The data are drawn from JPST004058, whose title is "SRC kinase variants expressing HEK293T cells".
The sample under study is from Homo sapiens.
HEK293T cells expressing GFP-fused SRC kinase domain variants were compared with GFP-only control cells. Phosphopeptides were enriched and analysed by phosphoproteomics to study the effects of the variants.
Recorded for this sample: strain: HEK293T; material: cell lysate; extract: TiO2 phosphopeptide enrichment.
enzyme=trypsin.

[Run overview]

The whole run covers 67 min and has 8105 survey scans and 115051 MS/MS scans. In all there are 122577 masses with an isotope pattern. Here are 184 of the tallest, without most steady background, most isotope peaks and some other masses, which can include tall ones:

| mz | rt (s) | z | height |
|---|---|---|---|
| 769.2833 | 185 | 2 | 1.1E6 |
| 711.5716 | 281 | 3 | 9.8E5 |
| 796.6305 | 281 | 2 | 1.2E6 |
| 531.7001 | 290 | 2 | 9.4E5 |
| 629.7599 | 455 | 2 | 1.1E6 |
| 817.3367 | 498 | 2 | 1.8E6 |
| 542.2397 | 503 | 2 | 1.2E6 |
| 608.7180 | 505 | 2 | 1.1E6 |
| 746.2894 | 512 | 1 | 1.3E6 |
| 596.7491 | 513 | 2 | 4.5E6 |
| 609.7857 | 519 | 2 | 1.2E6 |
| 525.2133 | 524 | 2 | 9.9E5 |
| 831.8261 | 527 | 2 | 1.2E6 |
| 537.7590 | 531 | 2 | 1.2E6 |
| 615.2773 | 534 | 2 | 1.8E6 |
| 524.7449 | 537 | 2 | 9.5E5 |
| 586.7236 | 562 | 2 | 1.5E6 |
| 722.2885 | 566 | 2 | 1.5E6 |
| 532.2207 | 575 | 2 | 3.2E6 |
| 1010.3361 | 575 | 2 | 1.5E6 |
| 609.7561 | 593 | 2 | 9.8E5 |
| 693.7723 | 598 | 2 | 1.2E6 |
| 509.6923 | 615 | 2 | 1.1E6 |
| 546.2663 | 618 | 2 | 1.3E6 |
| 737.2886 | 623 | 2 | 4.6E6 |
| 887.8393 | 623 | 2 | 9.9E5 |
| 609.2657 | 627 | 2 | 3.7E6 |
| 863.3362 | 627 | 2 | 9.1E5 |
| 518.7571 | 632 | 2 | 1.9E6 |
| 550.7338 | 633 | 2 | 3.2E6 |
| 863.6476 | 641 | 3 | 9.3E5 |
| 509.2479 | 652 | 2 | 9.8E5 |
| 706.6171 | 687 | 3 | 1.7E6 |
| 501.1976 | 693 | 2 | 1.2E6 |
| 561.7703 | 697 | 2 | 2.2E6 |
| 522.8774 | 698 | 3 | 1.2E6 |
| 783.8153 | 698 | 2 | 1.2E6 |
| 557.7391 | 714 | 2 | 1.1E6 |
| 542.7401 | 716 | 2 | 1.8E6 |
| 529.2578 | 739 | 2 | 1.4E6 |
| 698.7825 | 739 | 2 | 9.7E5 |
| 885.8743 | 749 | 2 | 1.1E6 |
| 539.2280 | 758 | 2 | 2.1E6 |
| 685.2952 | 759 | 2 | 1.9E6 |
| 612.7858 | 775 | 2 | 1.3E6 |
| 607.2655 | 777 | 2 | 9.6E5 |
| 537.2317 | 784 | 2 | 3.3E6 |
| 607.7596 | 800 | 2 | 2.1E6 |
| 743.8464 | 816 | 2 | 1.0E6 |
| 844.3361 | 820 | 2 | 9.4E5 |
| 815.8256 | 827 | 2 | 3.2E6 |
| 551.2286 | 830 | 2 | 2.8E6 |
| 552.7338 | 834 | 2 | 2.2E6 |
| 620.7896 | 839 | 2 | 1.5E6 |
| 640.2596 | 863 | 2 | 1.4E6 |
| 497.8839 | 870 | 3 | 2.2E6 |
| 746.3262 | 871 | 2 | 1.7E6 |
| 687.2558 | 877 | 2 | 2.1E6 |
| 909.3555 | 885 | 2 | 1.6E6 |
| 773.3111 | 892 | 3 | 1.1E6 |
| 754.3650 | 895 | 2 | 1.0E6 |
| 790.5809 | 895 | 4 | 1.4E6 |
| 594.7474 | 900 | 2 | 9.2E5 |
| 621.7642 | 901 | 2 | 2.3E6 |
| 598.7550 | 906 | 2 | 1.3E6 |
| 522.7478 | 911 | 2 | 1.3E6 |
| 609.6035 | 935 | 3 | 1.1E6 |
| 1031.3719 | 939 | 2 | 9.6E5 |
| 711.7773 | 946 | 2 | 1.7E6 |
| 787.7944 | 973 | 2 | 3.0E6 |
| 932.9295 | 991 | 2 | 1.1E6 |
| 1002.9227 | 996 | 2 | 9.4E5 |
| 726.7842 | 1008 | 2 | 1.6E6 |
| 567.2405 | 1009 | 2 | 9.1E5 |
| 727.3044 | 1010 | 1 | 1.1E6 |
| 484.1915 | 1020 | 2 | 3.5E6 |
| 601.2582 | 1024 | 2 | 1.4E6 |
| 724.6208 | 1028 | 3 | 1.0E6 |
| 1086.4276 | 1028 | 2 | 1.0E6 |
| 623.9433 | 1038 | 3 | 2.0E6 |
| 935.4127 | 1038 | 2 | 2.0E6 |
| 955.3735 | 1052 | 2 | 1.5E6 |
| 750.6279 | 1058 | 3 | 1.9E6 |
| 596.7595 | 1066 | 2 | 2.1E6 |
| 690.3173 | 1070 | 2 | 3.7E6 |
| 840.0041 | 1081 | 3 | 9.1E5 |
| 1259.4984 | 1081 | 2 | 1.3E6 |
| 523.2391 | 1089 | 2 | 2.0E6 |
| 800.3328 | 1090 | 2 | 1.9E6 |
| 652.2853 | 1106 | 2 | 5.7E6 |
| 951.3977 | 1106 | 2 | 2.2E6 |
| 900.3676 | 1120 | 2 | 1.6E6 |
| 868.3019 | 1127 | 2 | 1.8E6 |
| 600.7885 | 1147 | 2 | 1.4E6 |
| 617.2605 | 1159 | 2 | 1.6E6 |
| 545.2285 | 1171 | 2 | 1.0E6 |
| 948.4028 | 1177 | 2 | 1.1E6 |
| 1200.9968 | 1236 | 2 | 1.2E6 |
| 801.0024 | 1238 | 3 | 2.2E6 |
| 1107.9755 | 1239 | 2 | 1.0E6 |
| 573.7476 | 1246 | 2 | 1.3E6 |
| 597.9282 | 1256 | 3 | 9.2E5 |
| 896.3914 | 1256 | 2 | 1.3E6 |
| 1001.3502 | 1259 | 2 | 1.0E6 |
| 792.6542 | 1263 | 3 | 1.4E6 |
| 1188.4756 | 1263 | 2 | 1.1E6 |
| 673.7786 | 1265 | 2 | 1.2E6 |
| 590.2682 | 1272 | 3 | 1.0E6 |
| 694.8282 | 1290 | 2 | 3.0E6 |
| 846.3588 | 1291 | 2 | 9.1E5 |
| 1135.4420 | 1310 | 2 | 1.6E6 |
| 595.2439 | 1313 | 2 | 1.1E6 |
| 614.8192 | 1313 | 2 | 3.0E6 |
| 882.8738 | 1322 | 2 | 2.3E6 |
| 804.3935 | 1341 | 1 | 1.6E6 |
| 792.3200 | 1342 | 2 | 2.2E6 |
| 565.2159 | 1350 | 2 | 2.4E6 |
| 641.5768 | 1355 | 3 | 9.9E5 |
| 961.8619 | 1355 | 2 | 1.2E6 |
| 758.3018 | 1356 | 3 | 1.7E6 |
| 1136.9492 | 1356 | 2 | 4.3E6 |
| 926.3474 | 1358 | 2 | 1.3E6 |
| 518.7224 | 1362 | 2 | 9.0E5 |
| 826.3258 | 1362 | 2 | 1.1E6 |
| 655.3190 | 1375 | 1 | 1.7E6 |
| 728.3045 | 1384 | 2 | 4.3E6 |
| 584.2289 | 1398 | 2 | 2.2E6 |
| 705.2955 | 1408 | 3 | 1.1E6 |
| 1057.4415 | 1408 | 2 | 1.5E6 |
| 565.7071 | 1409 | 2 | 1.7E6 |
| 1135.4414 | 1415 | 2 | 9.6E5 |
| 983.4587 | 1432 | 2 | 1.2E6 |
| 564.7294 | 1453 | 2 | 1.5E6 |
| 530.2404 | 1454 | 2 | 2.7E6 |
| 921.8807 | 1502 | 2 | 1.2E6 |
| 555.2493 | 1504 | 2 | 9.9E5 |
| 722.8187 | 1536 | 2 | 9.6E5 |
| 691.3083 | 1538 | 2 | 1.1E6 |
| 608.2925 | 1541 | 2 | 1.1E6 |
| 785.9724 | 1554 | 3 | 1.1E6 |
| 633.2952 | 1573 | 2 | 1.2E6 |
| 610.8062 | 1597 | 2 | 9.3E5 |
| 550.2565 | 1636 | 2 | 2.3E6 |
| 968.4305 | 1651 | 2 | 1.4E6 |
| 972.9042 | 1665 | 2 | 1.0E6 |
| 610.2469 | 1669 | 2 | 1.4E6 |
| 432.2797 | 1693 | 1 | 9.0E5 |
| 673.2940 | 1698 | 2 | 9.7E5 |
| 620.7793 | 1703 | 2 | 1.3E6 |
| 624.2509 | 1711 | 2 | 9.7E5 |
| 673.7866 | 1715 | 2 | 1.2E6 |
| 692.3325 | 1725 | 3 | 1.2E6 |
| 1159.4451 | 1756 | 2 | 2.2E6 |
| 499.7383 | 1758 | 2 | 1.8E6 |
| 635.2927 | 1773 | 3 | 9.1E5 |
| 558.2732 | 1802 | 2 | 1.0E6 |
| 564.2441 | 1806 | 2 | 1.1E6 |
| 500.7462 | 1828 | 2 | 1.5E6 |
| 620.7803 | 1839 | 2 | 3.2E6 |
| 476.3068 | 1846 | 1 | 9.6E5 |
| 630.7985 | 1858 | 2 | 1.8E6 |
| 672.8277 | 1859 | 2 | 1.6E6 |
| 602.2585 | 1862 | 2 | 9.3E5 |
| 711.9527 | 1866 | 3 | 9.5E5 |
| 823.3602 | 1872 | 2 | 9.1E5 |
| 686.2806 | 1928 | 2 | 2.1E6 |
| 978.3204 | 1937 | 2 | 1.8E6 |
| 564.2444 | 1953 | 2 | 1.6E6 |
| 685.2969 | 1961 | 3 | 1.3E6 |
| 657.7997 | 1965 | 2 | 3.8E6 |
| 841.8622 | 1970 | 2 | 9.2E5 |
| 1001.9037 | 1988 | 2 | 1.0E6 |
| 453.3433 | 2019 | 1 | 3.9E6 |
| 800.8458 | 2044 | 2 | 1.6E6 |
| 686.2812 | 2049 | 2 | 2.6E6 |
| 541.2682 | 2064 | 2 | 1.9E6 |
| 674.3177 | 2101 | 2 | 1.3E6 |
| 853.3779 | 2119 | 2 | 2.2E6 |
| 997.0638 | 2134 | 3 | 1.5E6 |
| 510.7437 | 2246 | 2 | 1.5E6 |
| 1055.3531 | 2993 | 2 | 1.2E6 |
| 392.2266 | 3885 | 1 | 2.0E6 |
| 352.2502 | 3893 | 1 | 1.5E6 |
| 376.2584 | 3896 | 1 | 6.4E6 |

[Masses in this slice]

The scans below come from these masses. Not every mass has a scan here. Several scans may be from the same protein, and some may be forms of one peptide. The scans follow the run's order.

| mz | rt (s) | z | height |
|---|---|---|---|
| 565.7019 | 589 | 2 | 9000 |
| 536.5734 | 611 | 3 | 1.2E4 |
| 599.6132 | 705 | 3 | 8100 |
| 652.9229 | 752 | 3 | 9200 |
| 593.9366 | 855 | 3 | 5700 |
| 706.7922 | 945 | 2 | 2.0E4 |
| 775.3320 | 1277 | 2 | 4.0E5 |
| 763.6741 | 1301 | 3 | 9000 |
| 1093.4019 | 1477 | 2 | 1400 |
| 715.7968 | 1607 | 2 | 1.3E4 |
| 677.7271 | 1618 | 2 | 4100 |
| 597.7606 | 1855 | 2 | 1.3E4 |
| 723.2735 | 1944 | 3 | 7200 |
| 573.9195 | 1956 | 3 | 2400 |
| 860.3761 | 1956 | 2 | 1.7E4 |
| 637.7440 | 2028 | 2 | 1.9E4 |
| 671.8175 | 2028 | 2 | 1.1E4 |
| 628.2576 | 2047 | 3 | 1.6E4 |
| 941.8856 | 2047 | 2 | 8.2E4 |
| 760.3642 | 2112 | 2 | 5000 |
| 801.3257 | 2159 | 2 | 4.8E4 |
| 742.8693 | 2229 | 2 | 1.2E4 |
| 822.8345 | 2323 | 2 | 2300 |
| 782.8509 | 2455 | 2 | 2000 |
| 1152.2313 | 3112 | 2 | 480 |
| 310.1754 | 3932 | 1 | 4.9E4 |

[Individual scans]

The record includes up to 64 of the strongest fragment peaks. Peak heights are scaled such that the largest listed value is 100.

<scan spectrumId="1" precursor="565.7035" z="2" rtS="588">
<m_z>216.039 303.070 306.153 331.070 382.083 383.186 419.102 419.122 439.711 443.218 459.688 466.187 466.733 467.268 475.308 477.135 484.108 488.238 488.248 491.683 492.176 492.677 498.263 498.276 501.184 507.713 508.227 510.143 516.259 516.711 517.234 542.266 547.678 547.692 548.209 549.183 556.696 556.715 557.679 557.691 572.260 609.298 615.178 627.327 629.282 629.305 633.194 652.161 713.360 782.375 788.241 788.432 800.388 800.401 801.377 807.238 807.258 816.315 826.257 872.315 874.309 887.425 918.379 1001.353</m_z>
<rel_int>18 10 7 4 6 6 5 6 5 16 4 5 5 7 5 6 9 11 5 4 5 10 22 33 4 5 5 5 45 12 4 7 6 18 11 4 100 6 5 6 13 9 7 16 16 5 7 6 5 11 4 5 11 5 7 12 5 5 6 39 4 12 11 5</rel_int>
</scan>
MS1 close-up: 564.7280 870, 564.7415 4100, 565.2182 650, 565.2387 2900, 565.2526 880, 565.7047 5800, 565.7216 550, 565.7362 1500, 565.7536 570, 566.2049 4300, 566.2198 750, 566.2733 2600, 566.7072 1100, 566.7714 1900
Interpretation: EEY[Phospho]GEHMR [secure]
Ions assigned: y3 = 443.218, y4 = 572.260, y5 = 629.282, y6 = 872.315, y7 = 1001.353, y7^2 = 501.184, y7-H2O^2 = 492.176, b3-H2O = 484.108, b6-H2O = 807.238, prec-H3PO4^2 = 516.711, prec-H2O^2 = 556.696

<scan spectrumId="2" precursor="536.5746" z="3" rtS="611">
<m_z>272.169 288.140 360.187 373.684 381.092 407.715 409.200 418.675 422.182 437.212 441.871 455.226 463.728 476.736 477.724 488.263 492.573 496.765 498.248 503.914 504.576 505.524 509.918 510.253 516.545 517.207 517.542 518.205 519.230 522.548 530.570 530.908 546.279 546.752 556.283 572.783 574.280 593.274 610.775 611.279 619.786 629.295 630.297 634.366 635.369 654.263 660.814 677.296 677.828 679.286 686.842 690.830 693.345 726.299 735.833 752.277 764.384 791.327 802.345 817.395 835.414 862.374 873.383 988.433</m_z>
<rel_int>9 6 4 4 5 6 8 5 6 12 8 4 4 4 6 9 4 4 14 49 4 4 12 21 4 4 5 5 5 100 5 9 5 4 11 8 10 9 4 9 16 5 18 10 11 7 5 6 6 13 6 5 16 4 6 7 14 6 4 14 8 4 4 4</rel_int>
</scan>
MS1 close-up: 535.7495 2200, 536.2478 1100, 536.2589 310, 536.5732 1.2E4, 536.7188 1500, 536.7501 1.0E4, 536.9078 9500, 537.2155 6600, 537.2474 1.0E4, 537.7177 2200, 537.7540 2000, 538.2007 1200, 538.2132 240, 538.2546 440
Interpretation: HLDAHTAAHSQS[Phospho]PR [probable]; HLDAHTAAHS[Phospho]QSPR [outside chance]
Too few site-determining ions to place the modification firmly.
Ions assigned for the leading candidate: y2 = 272.169, y5 = 654.263, y6 = 791.327, y12^2 = 679.286, y13^2 = 735.833, b4 = 437.212, b5 = 574.280, b7^2 = 373.684, b8 = 817.395, b8^2 = 409.200, b9^2 = 477.724, y5-H3PO4 = 556.283, y6-H3PO4 = 693.345, y7-H3PO4 = 764.384, y8-H3PO4 = 835.414, y11-H3PO4^2 = 572.783, y12-H3PO4^2 = 630.297, y13-H3PO4^2 = 686.842, b12-H3PO4^2 = 619.786, a5 = 546.279, prec-H3PO4^3 = 503.914, prec-H2O^3 = 530.570, prec-NH3^3 = 530.908

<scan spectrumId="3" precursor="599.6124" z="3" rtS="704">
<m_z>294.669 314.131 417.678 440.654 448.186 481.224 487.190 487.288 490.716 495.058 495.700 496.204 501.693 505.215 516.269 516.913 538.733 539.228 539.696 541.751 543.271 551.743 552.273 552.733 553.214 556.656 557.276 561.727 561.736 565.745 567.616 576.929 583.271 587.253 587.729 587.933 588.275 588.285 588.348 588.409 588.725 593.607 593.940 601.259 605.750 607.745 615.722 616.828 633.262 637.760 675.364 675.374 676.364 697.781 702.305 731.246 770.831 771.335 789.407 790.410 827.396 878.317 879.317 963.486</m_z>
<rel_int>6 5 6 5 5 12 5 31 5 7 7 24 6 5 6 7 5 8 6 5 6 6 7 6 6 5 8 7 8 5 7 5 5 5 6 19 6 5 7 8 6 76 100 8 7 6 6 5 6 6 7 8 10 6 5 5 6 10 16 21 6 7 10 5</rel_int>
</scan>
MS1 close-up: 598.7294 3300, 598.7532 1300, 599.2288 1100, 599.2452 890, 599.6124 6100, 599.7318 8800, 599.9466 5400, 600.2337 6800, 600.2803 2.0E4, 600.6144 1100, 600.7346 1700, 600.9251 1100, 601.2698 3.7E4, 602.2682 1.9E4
Interpretation: QKHEY[Phospho]ELNSTPDKK [secure]
Ions assigned: y4 = 487.288, y5^2 = 294.669, y6 = 675.364, y7 = 789.407, y9^2 = 516.269, y11^2 = 702.305, y12^2 = 770.831, b8^2 = 561.736, b7-H2O^2 = 495.700, b7-NH3^2 = 496.204, b8-H2O^2 = 552.733, b8-NH3^2 = 553.214, prec-H2O^3 = 593.607, prec-NH3^3 = 593.940, internal TPD = 314.131, y12^2+i = 771.335

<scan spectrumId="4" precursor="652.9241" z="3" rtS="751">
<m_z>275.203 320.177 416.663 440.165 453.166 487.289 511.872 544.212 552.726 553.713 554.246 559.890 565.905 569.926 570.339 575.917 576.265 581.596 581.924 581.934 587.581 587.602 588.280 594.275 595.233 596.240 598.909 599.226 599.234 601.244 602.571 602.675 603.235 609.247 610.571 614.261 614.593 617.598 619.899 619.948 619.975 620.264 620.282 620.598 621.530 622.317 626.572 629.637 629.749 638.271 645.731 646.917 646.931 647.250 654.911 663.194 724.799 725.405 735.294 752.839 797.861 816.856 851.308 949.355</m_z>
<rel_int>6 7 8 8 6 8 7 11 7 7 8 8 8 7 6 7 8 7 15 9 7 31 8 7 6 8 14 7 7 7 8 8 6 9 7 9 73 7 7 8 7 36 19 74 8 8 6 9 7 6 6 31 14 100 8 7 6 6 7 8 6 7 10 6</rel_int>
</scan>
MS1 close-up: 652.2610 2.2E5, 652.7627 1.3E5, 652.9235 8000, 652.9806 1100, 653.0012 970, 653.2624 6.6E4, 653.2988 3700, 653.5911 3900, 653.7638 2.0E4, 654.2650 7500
Interpretation: unknown

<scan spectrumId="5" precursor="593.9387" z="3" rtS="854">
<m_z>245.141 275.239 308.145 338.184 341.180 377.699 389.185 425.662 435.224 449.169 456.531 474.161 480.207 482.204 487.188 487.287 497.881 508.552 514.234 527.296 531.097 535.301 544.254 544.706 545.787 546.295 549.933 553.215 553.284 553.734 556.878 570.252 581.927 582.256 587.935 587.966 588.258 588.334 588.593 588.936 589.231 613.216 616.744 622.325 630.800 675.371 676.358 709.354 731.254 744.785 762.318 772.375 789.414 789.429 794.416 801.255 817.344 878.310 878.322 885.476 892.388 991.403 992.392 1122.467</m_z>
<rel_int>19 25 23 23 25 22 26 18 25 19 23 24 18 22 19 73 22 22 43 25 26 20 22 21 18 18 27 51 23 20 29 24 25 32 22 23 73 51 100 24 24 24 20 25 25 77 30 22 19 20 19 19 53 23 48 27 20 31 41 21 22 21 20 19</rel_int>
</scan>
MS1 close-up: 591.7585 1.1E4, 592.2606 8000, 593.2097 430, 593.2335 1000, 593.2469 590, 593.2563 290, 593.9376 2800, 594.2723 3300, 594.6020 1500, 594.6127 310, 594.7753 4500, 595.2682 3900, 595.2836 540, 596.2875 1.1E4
Compared with scan 3, this peptide measures about 17.02 Da lighter. Shared peaks include that scan's y4, y6 and y7. Moved by the same mass, divided by the ion's charge: scan 3's b8^2 to 553.215.
Interpretation: [Gln->pyro-Glu]-QKHEY[Phospho]ELNSTPDKK [probable]
Ions assigned: y4 = 487.287, y5 = 588.334, y6 = 675.371, y6^2 = 338.184, y7 = 789.414, b6 = 878.310, b7 = 991.403, b8^2 = 553.215, b13^2 = 817.344, y7-NH3 = 772.375, y8-NH3 = 885.476, y12-NH3^2 = 762.318, b5-H2O = 731.254, b7-H2O^2 = 487.188, b8-NH3^2 = 544.706, b12-NH3^2 = 744.785, prec-H2O^3 = 587.935, prec-NH3^3 = 588.258, internal PDK = 341.180, prec-NH3^3+i = 588.593

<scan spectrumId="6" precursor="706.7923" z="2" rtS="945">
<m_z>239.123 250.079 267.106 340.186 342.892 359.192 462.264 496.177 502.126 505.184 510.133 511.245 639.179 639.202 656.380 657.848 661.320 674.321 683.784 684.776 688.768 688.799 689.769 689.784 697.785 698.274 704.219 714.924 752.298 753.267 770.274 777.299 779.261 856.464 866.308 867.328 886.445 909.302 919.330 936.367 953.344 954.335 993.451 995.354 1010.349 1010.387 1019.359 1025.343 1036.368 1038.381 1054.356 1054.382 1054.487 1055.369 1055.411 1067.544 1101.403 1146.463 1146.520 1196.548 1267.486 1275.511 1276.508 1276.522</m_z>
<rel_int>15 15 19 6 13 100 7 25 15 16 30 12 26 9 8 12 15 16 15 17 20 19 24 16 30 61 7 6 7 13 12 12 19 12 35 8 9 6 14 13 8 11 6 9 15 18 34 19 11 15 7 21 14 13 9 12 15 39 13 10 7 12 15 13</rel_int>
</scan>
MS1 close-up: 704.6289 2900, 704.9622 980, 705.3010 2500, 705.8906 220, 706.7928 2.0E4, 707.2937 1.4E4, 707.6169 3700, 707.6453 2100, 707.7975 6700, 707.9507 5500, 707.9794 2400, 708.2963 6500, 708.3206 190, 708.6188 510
Interpretation: HEY[Phospho]ELNSTPDK [secure]
Ions assigned: y3 = 359.192, y6 = 661.320, y9 = 1146.463, y10 = 1275.511, b2 = 267.106, b3 = 510.133, b4 = 639.179, b6 = 866.308, b7 = 953.344, b8 = 1054.382, b8-H2O = 1036.368, prec-H2O^2 = 697.785, prec-NH3^2 = 698.274, y10+i = 1276.508, y10+i = 1276.522

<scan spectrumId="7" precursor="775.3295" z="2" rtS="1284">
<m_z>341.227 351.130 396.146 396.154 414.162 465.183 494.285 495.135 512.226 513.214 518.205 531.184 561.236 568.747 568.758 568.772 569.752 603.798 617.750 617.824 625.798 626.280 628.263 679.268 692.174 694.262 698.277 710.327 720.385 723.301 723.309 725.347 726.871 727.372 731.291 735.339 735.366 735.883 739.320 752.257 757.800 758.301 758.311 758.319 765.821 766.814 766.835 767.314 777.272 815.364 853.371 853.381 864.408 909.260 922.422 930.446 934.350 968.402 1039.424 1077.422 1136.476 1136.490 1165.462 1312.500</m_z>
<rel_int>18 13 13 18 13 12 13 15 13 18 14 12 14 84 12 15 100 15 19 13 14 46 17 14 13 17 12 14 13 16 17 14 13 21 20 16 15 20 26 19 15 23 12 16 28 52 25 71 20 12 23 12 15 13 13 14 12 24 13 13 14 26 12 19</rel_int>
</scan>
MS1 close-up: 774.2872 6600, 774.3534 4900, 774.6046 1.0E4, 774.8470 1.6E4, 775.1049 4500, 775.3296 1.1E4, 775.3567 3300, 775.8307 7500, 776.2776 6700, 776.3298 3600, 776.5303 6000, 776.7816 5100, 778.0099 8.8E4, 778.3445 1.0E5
Interpretation: [Gln->pyro-Glu]-QSTNPADNY[Phospho]HLAR [probable]
Ions assigned: y5 = 739.320, y6 = 853.371, y7 = 968.402, y8 = 1039.424, y9 = 1136.490, y9^2 = 568.747, b4 = 414.162, y3-H2O = 341.227, b4-H2O = 396.154, b7-H2O = 679.268, prec-NH3^2 = 766.814, internal NY[Phospho]H = 495.135, prec-NH3^2+i = 767.314

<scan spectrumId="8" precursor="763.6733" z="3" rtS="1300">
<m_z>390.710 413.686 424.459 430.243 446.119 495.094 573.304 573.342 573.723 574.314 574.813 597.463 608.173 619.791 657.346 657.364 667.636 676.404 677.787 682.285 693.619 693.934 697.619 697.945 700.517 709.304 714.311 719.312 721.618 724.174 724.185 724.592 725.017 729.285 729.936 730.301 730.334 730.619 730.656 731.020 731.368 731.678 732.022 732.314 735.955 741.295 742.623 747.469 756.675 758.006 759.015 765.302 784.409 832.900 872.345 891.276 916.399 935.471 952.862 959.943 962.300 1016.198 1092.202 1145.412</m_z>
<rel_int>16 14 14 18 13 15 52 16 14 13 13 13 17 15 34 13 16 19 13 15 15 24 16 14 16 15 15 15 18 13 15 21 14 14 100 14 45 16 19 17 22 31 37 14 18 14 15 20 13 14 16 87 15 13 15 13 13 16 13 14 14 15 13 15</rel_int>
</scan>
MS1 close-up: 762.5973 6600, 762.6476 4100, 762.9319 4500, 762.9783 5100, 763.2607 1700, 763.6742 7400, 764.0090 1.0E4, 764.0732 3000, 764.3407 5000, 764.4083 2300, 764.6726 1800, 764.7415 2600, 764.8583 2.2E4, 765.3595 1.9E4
Interpretation: AERTS[Phospho]PSS[Phospho]PAPLPHQEATPR [favoured]; AERTS[Phospho]PS[Phospho]SPAPLPHQEATPR [outside chance]; AERTSPS[Phospho]S[Phospho]PAPLPHQEATPR [outside chance]; AERT[Phospho]SPSS[Phospho]PAPLPHQEATPR [outside chance]
Too few site-determining ions to place the modification firmly.
Ions assigned for the leading candidate: y5 = 573.304, y8 = 935.471, y12^2 = 657.346, y15^2 = 832.900, y16^2 = 916.399, b12^2 = 677.787, prec-H3PO4^3 = 731.020, prec-NH3^3 = 758.006

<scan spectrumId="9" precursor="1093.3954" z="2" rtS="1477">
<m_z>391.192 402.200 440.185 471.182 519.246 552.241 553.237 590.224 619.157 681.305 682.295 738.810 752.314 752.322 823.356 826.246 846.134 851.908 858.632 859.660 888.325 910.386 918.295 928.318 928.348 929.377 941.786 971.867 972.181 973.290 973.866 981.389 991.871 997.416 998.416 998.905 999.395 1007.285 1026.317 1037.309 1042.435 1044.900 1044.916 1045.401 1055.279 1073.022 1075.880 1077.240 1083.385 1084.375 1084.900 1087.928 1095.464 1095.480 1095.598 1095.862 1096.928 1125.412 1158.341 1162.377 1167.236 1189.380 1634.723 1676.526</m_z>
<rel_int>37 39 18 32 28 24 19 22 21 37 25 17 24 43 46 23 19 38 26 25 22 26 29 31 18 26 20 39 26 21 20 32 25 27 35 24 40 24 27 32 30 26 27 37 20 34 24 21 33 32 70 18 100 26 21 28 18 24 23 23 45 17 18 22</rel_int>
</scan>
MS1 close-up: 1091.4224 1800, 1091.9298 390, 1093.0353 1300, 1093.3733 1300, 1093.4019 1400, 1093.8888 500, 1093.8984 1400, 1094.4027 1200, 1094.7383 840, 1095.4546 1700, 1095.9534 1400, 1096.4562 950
Interpretation: ENSVC[Carbamidomethyl]SDTS[Phospho]ESSAAEFDDR [outside chance]; ENSVC[Carbamidomethyl]S[Phospho]DTSESSAAEFDDR [outside chance]; ENSVC[Carbamidomethyl]SDT[Phospho]SESSAAEFDDR [outside chance]
Too few site-determining ions to place the modification firmly.
Ions assigned for the leading candidate: y4 = 552.241, y6 = 752.322, y7 = 823.356, y8 = 910.386, y9 = 997.416, y16^2 = 928.348, y17^2 = 971.867, b5 = 590.224, b10 = 1189.380, prec-H2O^2 = 1084.375, prec-NH3^2 = 1084.900

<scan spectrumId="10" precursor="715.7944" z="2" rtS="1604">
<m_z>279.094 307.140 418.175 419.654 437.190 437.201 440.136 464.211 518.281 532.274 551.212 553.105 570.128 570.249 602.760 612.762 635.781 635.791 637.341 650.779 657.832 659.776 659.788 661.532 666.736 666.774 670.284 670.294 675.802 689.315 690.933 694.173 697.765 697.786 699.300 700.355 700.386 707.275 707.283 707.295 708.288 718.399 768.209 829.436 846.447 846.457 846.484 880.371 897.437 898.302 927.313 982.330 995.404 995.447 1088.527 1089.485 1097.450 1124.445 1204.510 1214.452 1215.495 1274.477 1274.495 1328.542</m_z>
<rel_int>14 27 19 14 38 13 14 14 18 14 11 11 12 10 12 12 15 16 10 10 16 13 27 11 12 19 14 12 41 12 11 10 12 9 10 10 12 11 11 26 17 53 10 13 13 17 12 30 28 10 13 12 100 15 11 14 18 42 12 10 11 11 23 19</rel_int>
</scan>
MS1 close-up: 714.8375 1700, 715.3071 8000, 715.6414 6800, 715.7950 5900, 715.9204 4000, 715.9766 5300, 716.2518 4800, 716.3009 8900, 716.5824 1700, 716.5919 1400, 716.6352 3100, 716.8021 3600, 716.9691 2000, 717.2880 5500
Interpretation: RIYGFY[Phospho]DEC[Carbamidomethyl]K [uncertain]; RIY[Phospho]GFYDEC[Carbamidomethyl]K [uncertain]
Too few site-determining ions to place the modification firmly.
Ions assigned for the leading candidate: y2 = 307.140, y4 = 551.212, y9 = 1274.477, b5 = 637.341, b6 = 880.371, b7 = 995.404, b8 = 1124.445, y3-H2O = 418.175, prec-NH3^2 = 707.283

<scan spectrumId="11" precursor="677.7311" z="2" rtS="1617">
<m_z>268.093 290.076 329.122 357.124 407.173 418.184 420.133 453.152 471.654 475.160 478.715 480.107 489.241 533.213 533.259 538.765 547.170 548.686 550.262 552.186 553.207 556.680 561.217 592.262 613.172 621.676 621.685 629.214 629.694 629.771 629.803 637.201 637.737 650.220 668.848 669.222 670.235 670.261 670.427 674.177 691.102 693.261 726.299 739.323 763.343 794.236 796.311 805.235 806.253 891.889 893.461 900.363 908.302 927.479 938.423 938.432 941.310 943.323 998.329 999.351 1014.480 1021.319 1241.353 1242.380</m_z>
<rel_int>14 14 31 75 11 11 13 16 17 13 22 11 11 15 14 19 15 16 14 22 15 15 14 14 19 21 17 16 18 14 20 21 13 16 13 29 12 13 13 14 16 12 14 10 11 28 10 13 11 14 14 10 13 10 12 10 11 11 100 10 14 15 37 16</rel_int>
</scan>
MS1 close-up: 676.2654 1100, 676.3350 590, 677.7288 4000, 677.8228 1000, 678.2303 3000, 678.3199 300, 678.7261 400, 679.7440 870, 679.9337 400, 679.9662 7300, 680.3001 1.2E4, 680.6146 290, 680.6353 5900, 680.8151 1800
Interpretation: IY[Phospho]GFY[Phospho]DEC[Carbamidomethyl]K [secure]
Ions assigned: y5 = 794.236, y6 = 941.310, y7 = 998.329, y8 = 1241.353, b2 = 357.124, b4 = 561.217, a2 = 329.122, a4 = 533.213, prec-NH3^2 = 669.222

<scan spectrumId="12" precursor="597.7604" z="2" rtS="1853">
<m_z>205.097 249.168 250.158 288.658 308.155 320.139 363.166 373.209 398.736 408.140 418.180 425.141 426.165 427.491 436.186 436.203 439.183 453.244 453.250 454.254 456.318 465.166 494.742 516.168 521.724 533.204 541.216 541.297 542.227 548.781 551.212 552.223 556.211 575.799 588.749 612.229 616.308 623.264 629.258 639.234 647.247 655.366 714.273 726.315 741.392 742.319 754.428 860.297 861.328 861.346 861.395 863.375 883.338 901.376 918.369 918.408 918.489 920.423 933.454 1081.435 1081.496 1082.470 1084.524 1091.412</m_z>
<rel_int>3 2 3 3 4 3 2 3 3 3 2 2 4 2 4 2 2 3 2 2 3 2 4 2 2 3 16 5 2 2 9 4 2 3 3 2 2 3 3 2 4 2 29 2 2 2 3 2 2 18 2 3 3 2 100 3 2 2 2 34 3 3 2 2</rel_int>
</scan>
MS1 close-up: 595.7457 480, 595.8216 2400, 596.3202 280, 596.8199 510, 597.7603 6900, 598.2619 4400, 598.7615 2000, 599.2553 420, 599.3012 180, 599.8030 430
Interpretation: IYGFYDEC[Carbamidomethyl]K [secure]
Ions assigned: y3 = 436.186, y4 = 551.212, y5 = 714.273, y6 = 861.346, y7 = 918.369, y8 = 1081.435, y8^2 = 541.216, y3-H2O = 418.180, y4-H2O = 533.204, prec-H2O^2 = 588.749, internal GF = 205.097, internal YDE = 408.140, internal FYD = 426.165

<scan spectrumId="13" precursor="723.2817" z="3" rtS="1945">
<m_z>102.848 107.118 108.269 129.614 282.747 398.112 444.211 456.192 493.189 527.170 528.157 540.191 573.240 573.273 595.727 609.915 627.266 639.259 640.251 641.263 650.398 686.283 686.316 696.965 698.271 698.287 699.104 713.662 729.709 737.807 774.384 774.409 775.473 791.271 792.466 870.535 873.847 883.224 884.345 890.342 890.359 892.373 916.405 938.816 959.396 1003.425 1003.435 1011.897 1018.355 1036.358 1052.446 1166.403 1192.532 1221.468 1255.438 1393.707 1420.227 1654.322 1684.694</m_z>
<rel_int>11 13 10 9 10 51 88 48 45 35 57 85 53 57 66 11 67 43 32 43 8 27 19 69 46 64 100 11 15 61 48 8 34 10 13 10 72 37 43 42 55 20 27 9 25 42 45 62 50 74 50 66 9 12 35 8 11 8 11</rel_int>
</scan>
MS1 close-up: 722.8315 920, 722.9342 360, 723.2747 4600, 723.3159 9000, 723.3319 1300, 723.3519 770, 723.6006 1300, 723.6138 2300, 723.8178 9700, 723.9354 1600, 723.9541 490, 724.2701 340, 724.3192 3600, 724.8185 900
Interpretation: [Acetyl]-MDHGGVGPY[Phospho]ELGMEHC[Carbamidomethyl]EK [probable]
Ions assigned: y4 = 573.240, y7 = 890.342, y8 = 1003.435, b5 = 540.191, b6 = 639.259, b9 = 1036.358, b9-H2O = 1018.355

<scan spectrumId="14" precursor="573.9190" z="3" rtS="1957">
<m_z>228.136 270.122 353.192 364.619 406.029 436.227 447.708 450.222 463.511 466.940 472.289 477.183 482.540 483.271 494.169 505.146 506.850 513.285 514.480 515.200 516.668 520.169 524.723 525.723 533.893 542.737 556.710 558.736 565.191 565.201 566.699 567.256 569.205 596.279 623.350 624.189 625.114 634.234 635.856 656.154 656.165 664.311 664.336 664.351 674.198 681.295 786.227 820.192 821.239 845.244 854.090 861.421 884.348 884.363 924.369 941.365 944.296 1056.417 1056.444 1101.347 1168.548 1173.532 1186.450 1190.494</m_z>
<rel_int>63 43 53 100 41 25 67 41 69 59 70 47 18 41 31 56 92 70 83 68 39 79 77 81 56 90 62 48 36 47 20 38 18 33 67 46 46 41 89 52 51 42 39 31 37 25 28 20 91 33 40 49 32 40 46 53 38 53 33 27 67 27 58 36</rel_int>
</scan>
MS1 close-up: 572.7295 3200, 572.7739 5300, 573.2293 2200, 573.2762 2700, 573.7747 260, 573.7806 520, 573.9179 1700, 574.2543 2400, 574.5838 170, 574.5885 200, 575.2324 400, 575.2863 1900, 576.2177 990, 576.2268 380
Interpretation: AHQVVEDGY[Phospho]EFFAK [probable]
Ions assigned: y6 = 884.363, y7 = 941.365, y8 = 1056.417, b4 = 436.227, b6 = 664.336, y7-NH3 = 924.369, y10-NH3^2 = 634.234

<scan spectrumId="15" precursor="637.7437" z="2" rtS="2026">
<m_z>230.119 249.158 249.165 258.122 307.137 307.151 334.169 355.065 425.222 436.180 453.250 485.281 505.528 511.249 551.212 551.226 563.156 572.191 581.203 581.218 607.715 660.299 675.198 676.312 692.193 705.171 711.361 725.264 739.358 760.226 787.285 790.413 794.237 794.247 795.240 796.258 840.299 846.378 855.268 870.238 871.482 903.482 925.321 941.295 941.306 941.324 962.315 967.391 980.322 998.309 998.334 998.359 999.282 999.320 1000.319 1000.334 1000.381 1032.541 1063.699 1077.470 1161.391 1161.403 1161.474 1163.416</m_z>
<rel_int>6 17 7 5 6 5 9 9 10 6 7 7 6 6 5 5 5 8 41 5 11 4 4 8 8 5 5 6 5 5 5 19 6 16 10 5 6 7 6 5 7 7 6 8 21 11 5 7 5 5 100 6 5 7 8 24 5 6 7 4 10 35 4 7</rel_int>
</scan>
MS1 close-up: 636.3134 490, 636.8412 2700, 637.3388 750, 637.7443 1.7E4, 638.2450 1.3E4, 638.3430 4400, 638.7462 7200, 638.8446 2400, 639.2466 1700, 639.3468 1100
Relative to scan 11, this peptide measures about 79.97 Da lighter. The peaks in common include that scan's y5, y6 and y7. Shifted by that mass: scan 11's y8 to 1161.391.
Interpretation: IYGFY[Phospho]DEC[Carbamidomethyl]K [secure]
Ions assigned: y3 = 436.180, y4 = 551.212, y5 = 794.247, y6 = 941.306, y7 = 998.334, y8 = 1161.391, y8^2 = 581.203, y7-H2O = 980.322, y8-H2O^2 = 572.191, a2 = 249.158, internal GFY[Phospho]D = 563.156

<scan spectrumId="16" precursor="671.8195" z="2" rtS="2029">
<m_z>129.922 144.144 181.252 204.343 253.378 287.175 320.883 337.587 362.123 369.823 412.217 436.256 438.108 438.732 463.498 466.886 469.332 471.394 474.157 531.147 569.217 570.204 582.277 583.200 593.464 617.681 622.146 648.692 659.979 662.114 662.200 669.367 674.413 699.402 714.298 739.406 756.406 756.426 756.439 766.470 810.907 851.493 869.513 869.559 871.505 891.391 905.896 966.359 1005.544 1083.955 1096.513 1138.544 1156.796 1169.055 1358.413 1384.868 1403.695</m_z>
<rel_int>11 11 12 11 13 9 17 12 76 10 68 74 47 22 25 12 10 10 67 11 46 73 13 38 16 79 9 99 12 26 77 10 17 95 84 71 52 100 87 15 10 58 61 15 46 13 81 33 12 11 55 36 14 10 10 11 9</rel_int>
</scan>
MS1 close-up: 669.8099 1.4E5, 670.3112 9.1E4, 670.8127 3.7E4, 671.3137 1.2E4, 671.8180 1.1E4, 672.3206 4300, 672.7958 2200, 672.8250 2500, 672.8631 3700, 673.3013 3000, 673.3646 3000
Interpretation: ETY[Phospho]LGPNEVLK [favoured]; ET[Phospho]YLGPNEVLK [outside chance]
Too few site-determining ions to place the modification firmly.
Ions assigned for the leading candidate: y6 = 699.402, y7 = 756.426, y8 = 869.513, y7-NH3 = 739.406, y8-H2O = 851.493, b8-H2O = 966.359

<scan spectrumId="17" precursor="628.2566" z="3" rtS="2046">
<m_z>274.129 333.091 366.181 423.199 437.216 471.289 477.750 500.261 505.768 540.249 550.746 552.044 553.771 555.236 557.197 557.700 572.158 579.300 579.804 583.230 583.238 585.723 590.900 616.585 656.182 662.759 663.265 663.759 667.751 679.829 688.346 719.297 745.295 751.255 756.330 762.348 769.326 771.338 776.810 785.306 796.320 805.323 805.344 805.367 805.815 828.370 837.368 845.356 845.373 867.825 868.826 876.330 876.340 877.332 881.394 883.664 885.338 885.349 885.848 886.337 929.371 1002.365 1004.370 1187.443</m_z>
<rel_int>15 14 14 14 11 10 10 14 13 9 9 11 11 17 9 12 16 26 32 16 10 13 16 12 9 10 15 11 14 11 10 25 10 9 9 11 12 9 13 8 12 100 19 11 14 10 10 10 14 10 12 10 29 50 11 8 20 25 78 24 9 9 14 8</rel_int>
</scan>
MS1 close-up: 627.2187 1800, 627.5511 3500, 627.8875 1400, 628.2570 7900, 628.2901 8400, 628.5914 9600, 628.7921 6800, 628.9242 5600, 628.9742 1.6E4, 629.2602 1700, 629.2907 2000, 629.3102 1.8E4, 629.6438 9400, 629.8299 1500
Interpretation: IC[Carbamidomethyl]GDIHGQY[Phospho]Y[Phospho]DLLR [secure]
Ions assigned: y6 = 1002.365, y8 = 1187.443, y9^2 = 662.759, y10^2 = 719.297, y11^2 = 776.810, y12^2 = 805.323, y13^2 = 885.338, b8 = 881.394, y7-NH3^2 = 557.197, y8-NH3^2 = 585.723, y12-H2O^2 = 796.320, y13-H2O^2 = 876.340, internal GDIH = 423.199, y7-NH3^2+i = 557.700, y9^2+i = 663.265

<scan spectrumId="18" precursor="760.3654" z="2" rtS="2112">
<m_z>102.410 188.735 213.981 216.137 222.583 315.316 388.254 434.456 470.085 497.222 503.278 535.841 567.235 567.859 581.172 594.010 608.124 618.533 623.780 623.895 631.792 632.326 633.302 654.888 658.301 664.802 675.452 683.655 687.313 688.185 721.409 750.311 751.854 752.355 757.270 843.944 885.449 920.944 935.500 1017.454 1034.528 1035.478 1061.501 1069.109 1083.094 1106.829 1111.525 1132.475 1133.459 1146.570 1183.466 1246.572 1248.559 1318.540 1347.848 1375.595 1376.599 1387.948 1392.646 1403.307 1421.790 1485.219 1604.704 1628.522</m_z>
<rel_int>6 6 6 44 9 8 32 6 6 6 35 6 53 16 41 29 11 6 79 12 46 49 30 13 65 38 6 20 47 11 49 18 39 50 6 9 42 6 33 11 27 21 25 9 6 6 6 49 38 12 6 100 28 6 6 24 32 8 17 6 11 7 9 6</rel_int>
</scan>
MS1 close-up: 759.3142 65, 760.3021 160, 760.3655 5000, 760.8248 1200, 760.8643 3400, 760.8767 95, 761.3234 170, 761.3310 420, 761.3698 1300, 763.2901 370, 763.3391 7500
Interpretation: IY[Phospho]IDRFEDLQK [secure]
Ions assigned: y3 = 388.254, y4 = 503.278, y5 = 632.326, y7 = 935.500, b7 = 1017.454, b8 = 1132.475, b10^2 = 687.313, y9-NH3 = 1146.570, prec-NH3^2 = 751.854, prec-NH3^2+i = 752.355

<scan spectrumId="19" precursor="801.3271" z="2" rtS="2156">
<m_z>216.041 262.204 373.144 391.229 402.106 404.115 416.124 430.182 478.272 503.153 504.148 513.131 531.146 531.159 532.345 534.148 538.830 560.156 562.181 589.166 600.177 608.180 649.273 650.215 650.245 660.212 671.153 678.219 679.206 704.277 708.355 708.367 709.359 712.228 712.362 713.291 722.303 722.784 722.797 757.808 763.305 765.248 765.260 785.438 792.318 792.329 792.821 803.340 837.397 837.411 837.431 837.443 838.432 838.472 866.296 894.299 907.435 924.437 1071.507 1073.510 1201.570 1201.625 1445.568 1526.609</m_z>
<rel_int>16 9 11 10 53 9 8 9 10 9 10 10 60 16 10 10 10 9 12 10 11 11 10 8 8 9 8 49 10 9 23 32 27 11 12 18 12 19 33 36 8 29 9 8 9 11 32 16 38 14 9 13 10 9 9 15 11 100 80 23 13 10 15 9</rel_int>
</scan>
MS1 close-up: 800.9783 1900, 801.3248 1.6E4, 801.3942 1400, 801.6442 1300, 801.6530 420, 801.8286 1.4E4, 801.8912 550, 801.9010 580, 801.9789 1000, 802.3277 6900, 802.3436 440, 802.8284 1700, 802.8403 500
Interpretation: SAY[Phospho]EFSETESMLK [secure]
Ions assigned: y4 = 478.272, y6 = 708.355, y7 = 837.397, y8 = 924.437, y9 = 1071.507, y11^2 = 722.303, y12^2 = 757.808, b3 = 402.106, b4 = 531.146, b5 = 678.219, b6 = 765.248, b7 = 894.299, y11-H2O^2 = 713.291, b4-H2O = 513.131, b5-H2O = 660.212, a4 = 503.153, a7 = 866.296, prec-H2O^2 = 792.318, prec-NH3^2 = 792.821, immonium Y(ph) = 216.041

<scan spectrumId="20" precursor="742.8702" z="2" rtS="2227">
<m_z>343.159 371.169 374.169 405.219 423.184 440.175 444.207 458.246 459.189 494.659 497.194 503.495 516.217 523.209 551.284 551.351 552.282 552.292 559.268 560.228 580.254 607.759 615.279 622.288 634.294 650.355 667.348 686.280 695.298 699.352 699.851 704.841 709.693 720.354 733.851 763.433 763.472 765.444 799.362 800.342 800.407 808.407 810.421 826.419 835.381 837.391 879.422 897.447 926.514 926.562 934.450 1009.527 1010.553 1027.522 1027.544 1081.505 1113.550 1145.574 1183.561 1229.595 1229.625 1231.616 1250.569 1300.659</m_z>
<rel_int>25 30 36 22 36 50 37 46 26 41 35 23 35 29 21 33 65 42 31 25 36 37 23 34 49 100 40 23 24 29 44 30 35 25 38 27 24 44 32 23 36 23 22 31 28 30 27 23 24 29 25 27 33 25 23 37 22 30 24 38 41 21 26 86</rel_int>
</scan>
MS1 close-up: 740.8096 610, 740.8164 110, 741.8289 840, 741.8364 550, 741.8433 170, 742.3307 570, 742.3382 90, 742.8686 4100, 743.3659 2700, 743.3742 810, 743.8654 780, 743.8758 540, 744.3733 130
Interpretation: SPASDTYIVFGEAK [secure]
Ions assigned: y5 = 551.284, y6 = 650.355, y7 = 763.433, y8 = 926.514, y9 = 1027.544, y11 = 1229.595, y12 = 1300.659, y13^2 = 699.352, b4 = 343.159, b8 = 835.381, b9 = 934.450, b10 = 1081.505, y9-H2O = 1009.527, b5-H2O = 440.175, prec-H2O^2 = 733.851, y13^2+i = 699.851

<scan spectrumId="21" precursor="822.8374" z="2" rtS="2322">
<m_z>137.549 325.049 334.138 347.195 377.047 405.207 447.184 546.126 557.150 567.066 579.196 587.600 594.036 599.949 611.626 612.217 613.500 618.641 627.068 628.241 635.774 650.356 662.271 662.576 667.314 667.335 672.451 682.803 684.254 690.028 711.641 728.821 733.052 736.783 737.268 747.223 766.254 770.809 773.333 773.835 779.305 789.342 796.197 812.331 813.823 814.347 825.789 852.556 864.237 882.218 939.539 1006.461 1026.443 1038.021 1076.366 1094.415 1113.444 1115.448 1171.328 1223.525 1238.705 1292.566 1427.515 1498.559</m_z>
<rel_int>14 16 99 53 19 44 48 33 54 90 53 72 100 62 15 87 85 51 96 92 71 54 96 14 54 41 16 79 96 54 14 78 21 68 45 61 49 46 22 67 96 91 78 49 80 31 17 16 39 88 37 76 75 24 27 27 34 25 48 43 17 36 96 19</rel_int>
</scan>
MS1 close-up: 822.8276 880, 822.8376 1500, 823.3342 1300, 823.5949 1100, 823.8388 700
Interpretation: S[Phospho]PASDTY[Phospho]IVFGEAK [uncertain]; S[Phospho]PAS[Phospho]DTYIVFGEAK [outside chance]; SPAS[Phospho]DTY[Phospho]IVFGEAK [outside chance]
Too few site-determining ions to place the modification firmly.
Ions assigned for the leading candidate: y3 = 347.195, y6 = 650.356, y8 = 1006.461, b7 = 882.218, b12 = 1427.515, b13 = 1498.559, y11-NH3 = 1292.566, b7-H2O = 864.237, b9-H2O = 1076.366, prec-H3PO4^2 = 773.835, prec-H2O^2 = 813.823

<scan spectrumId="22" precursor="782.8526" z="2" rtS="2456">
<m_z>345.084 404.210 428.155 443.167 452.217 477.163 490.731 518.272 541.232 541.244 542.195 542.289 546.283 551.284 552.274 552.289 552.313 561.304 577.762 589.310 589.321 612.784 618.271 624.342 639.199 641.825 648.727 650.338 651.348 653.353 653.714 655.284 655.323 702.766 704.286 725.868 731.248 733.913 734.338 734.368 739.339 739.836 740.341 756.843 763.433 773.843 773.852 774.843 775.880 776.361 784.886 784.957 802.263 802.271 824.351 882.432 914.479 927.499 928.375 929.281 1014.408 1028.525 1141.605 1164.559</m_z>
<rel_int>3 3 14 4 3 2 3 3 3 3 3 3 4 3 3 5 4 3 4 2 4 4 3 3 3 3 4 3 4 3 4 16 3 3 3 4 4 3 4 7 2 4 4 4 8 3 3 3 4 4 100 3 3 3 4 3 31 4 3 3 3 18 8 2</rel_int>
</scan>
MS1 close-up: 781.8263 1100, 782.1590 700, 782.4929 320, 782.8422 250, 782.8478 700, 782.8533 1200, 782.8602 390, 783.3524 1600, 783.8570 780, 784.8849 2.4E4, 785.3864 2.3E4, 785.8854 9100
Relative to scan 20, this peptide measures about 79.96 Da heavier. Recurring here: that scan's y5 and y7. Shifted by that mass, divided by the ion's charge: scan 20's b9 to 1014.408, y13^2 to 739.339.
Interpretation: SPAS[Phospho]DTYIVFGEAK [uncertain]; SPASDT[Phospho]YIVFGEAK [outside chance]; S[Phospho]PASDTYIVFGEAK [outside chance]
Too few site-determining ions to place the modification firmly.
Ions assigned for the leading candidate: y4 = 404.210, y5 = 551.284, y6 = 650.338, y7 = 763.433, y11^2 = 655.284, y13^2 = 739.339, b6 = 639.199, b7 = 802.263, b9 = 1014.408, y12-H3PO4^2 = 641.825, b6-H3PO4 = 541.232, b7-H3PO4 = 704.286, prec-H2O^2 = 773.843, y13^2+i = 739.836, y13^2+2i = 740.341

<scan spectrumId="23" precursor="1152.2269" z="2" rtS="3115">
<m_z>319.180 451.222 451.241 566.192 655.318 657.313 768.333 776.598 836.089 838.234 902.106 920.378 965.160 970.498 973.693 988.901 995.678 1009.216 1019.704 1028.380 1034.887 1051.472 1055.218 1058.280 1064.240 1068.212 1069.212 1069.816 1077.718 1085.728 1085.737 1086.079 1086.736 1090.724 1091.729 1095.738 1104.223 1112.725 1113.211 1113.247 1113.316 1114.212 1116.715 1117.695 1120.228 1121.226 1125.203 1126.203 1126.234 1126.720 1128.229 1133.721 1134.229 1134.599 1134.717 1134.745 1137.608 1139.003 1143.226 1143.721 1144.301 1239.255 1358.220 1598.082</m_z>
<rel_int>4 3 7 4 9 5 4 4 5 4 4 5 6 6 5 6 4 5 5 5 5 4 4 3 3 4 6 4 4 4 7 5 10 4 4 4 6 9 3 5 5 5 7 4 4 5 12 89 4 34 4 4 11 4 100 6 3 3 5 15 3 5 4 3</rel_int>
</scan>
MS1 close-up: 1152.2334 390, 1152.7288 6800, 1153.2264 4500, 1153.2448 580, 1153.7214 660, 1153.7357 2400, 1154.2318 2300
Interpretation: unidentified

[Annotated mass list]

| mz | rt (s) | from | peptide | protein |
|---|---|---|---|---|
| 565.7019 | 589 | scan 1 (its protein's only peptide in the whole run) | EEY[Phospho]GEHMR | ACTL8 (rests on one peptide) |
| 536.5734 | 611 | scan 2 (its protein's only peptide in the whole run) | HLDAHTAAHSQS[Phospho]PR (site uncertain) | SUN1 (rests on one peptide) |
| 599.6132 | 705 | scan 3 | QKHEY[Phospho]ELNSTPDKK | TASOR |
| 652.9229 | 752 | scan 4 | not assigned | - |
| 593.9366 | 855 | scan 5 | [Gln->pyro-Glu]-QKHEY[Phospho]ELNSTPDKK | TASOR |
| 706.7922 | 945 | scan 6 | HEY[Phospho]ELNSTPDK | TASOR |
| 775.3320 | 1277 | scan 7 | [Gln->pyro-Glu]-QSTNPADNY[Phospho]HLAR | TAF8 |
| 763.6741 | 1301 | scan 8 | AERTS[Phospho]PSS[Phospho]PAPLPHQEATPR (site uncertain) | SLC4A2 |
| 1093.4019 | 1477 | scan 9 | ENSVC[Carbamidomethyl]SDTS[Phospho]ESSAAEFDDR (site uncertain) | URI1 |
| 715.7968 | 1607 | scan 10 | RIYGFY[Phospho]DEC[Carbamidomethyl]K (site uncertain) | PPP1CA (or a close relative) |
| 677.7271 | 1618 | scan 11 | IY[Phospho]GFY[Phospho]DEC[Carbamidomethyl]K | PPP1CA (or a close relative) |
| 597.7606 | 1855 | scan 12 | IYGFYDEC[Carbamidomethyl]K | PPP1CA (or a close relative) |
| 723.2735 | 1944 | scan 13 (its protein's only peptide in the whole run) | [Acetyl]-MDHGGVGPY[Phospho]ELGMEHC[Carbamidomethyl]EK | RPS6KB1 (rests on one peptide) |
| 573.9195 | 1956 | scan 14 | AHQVVEDGY[Phospho]EFFAK | PPP1CA (or a close relative) |
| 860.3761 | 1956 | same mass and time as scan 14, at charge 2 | AHQVVEDGY[Phospho]EFFAK | PPP1CA (or a close relative) |
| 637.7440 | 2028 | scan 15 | IYGFY[Phospho]DEC[Carbamidomethyl]K | PPP1CA (or a close relative) |
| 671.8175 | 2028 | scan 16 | ETY[Phospho]LGPNEVLK (site uncertain) | TASOR |
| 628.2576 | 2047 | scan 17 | IC[Carbamidomethyl]GDIHGQY[Phospho]Y[Phospho]DLLR | PPP1CA (or a close relative) |
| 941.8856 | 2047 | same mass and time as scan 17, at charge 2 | IC[Carbamidomethyl]GDIHGQY[Phospho]Y[Phospho]DLLR | PPP1CA (or a close relative) |
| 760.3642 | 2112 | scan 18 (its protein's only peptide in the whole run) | IY[Phospho]IDRFEDLQK | ARL14EP (rests on one peptide) |
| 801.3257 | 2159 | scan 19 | SAY[Phospho]EFSETESMLK | LTA4H |
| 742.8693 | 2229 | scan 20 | SPASDTYIVFGEAK | NACA |
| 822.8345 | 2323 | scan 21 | S[Phospho]PASDTY[Phospho]IVFGEAK (site uncertain) | NACA |
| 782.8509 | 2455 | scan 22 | SPAS[Phospho]DTYIVFGEAK (site uncertain) | NACA |
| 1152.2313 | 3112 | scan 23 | not assigned | - |
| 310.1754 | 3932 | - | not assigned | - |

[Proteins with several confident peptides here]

- Scans 3, 5, 6 and 16: 3 peptides of Protein TASOR (TASOR, Q9UK61). These scans cover residues 414-424 and 810-823 of its 1670 residues.
- Scans 10, 11, 12, 14, 15 and 17: 4 peptides of Serine/threonine-protein phosphatase PP1-alpha catalytic subunit (PPP1CA, P62136). These scans cover residues 61-74, 132-141 and 247-260 of its 330 residues. Each could also come from a close relative.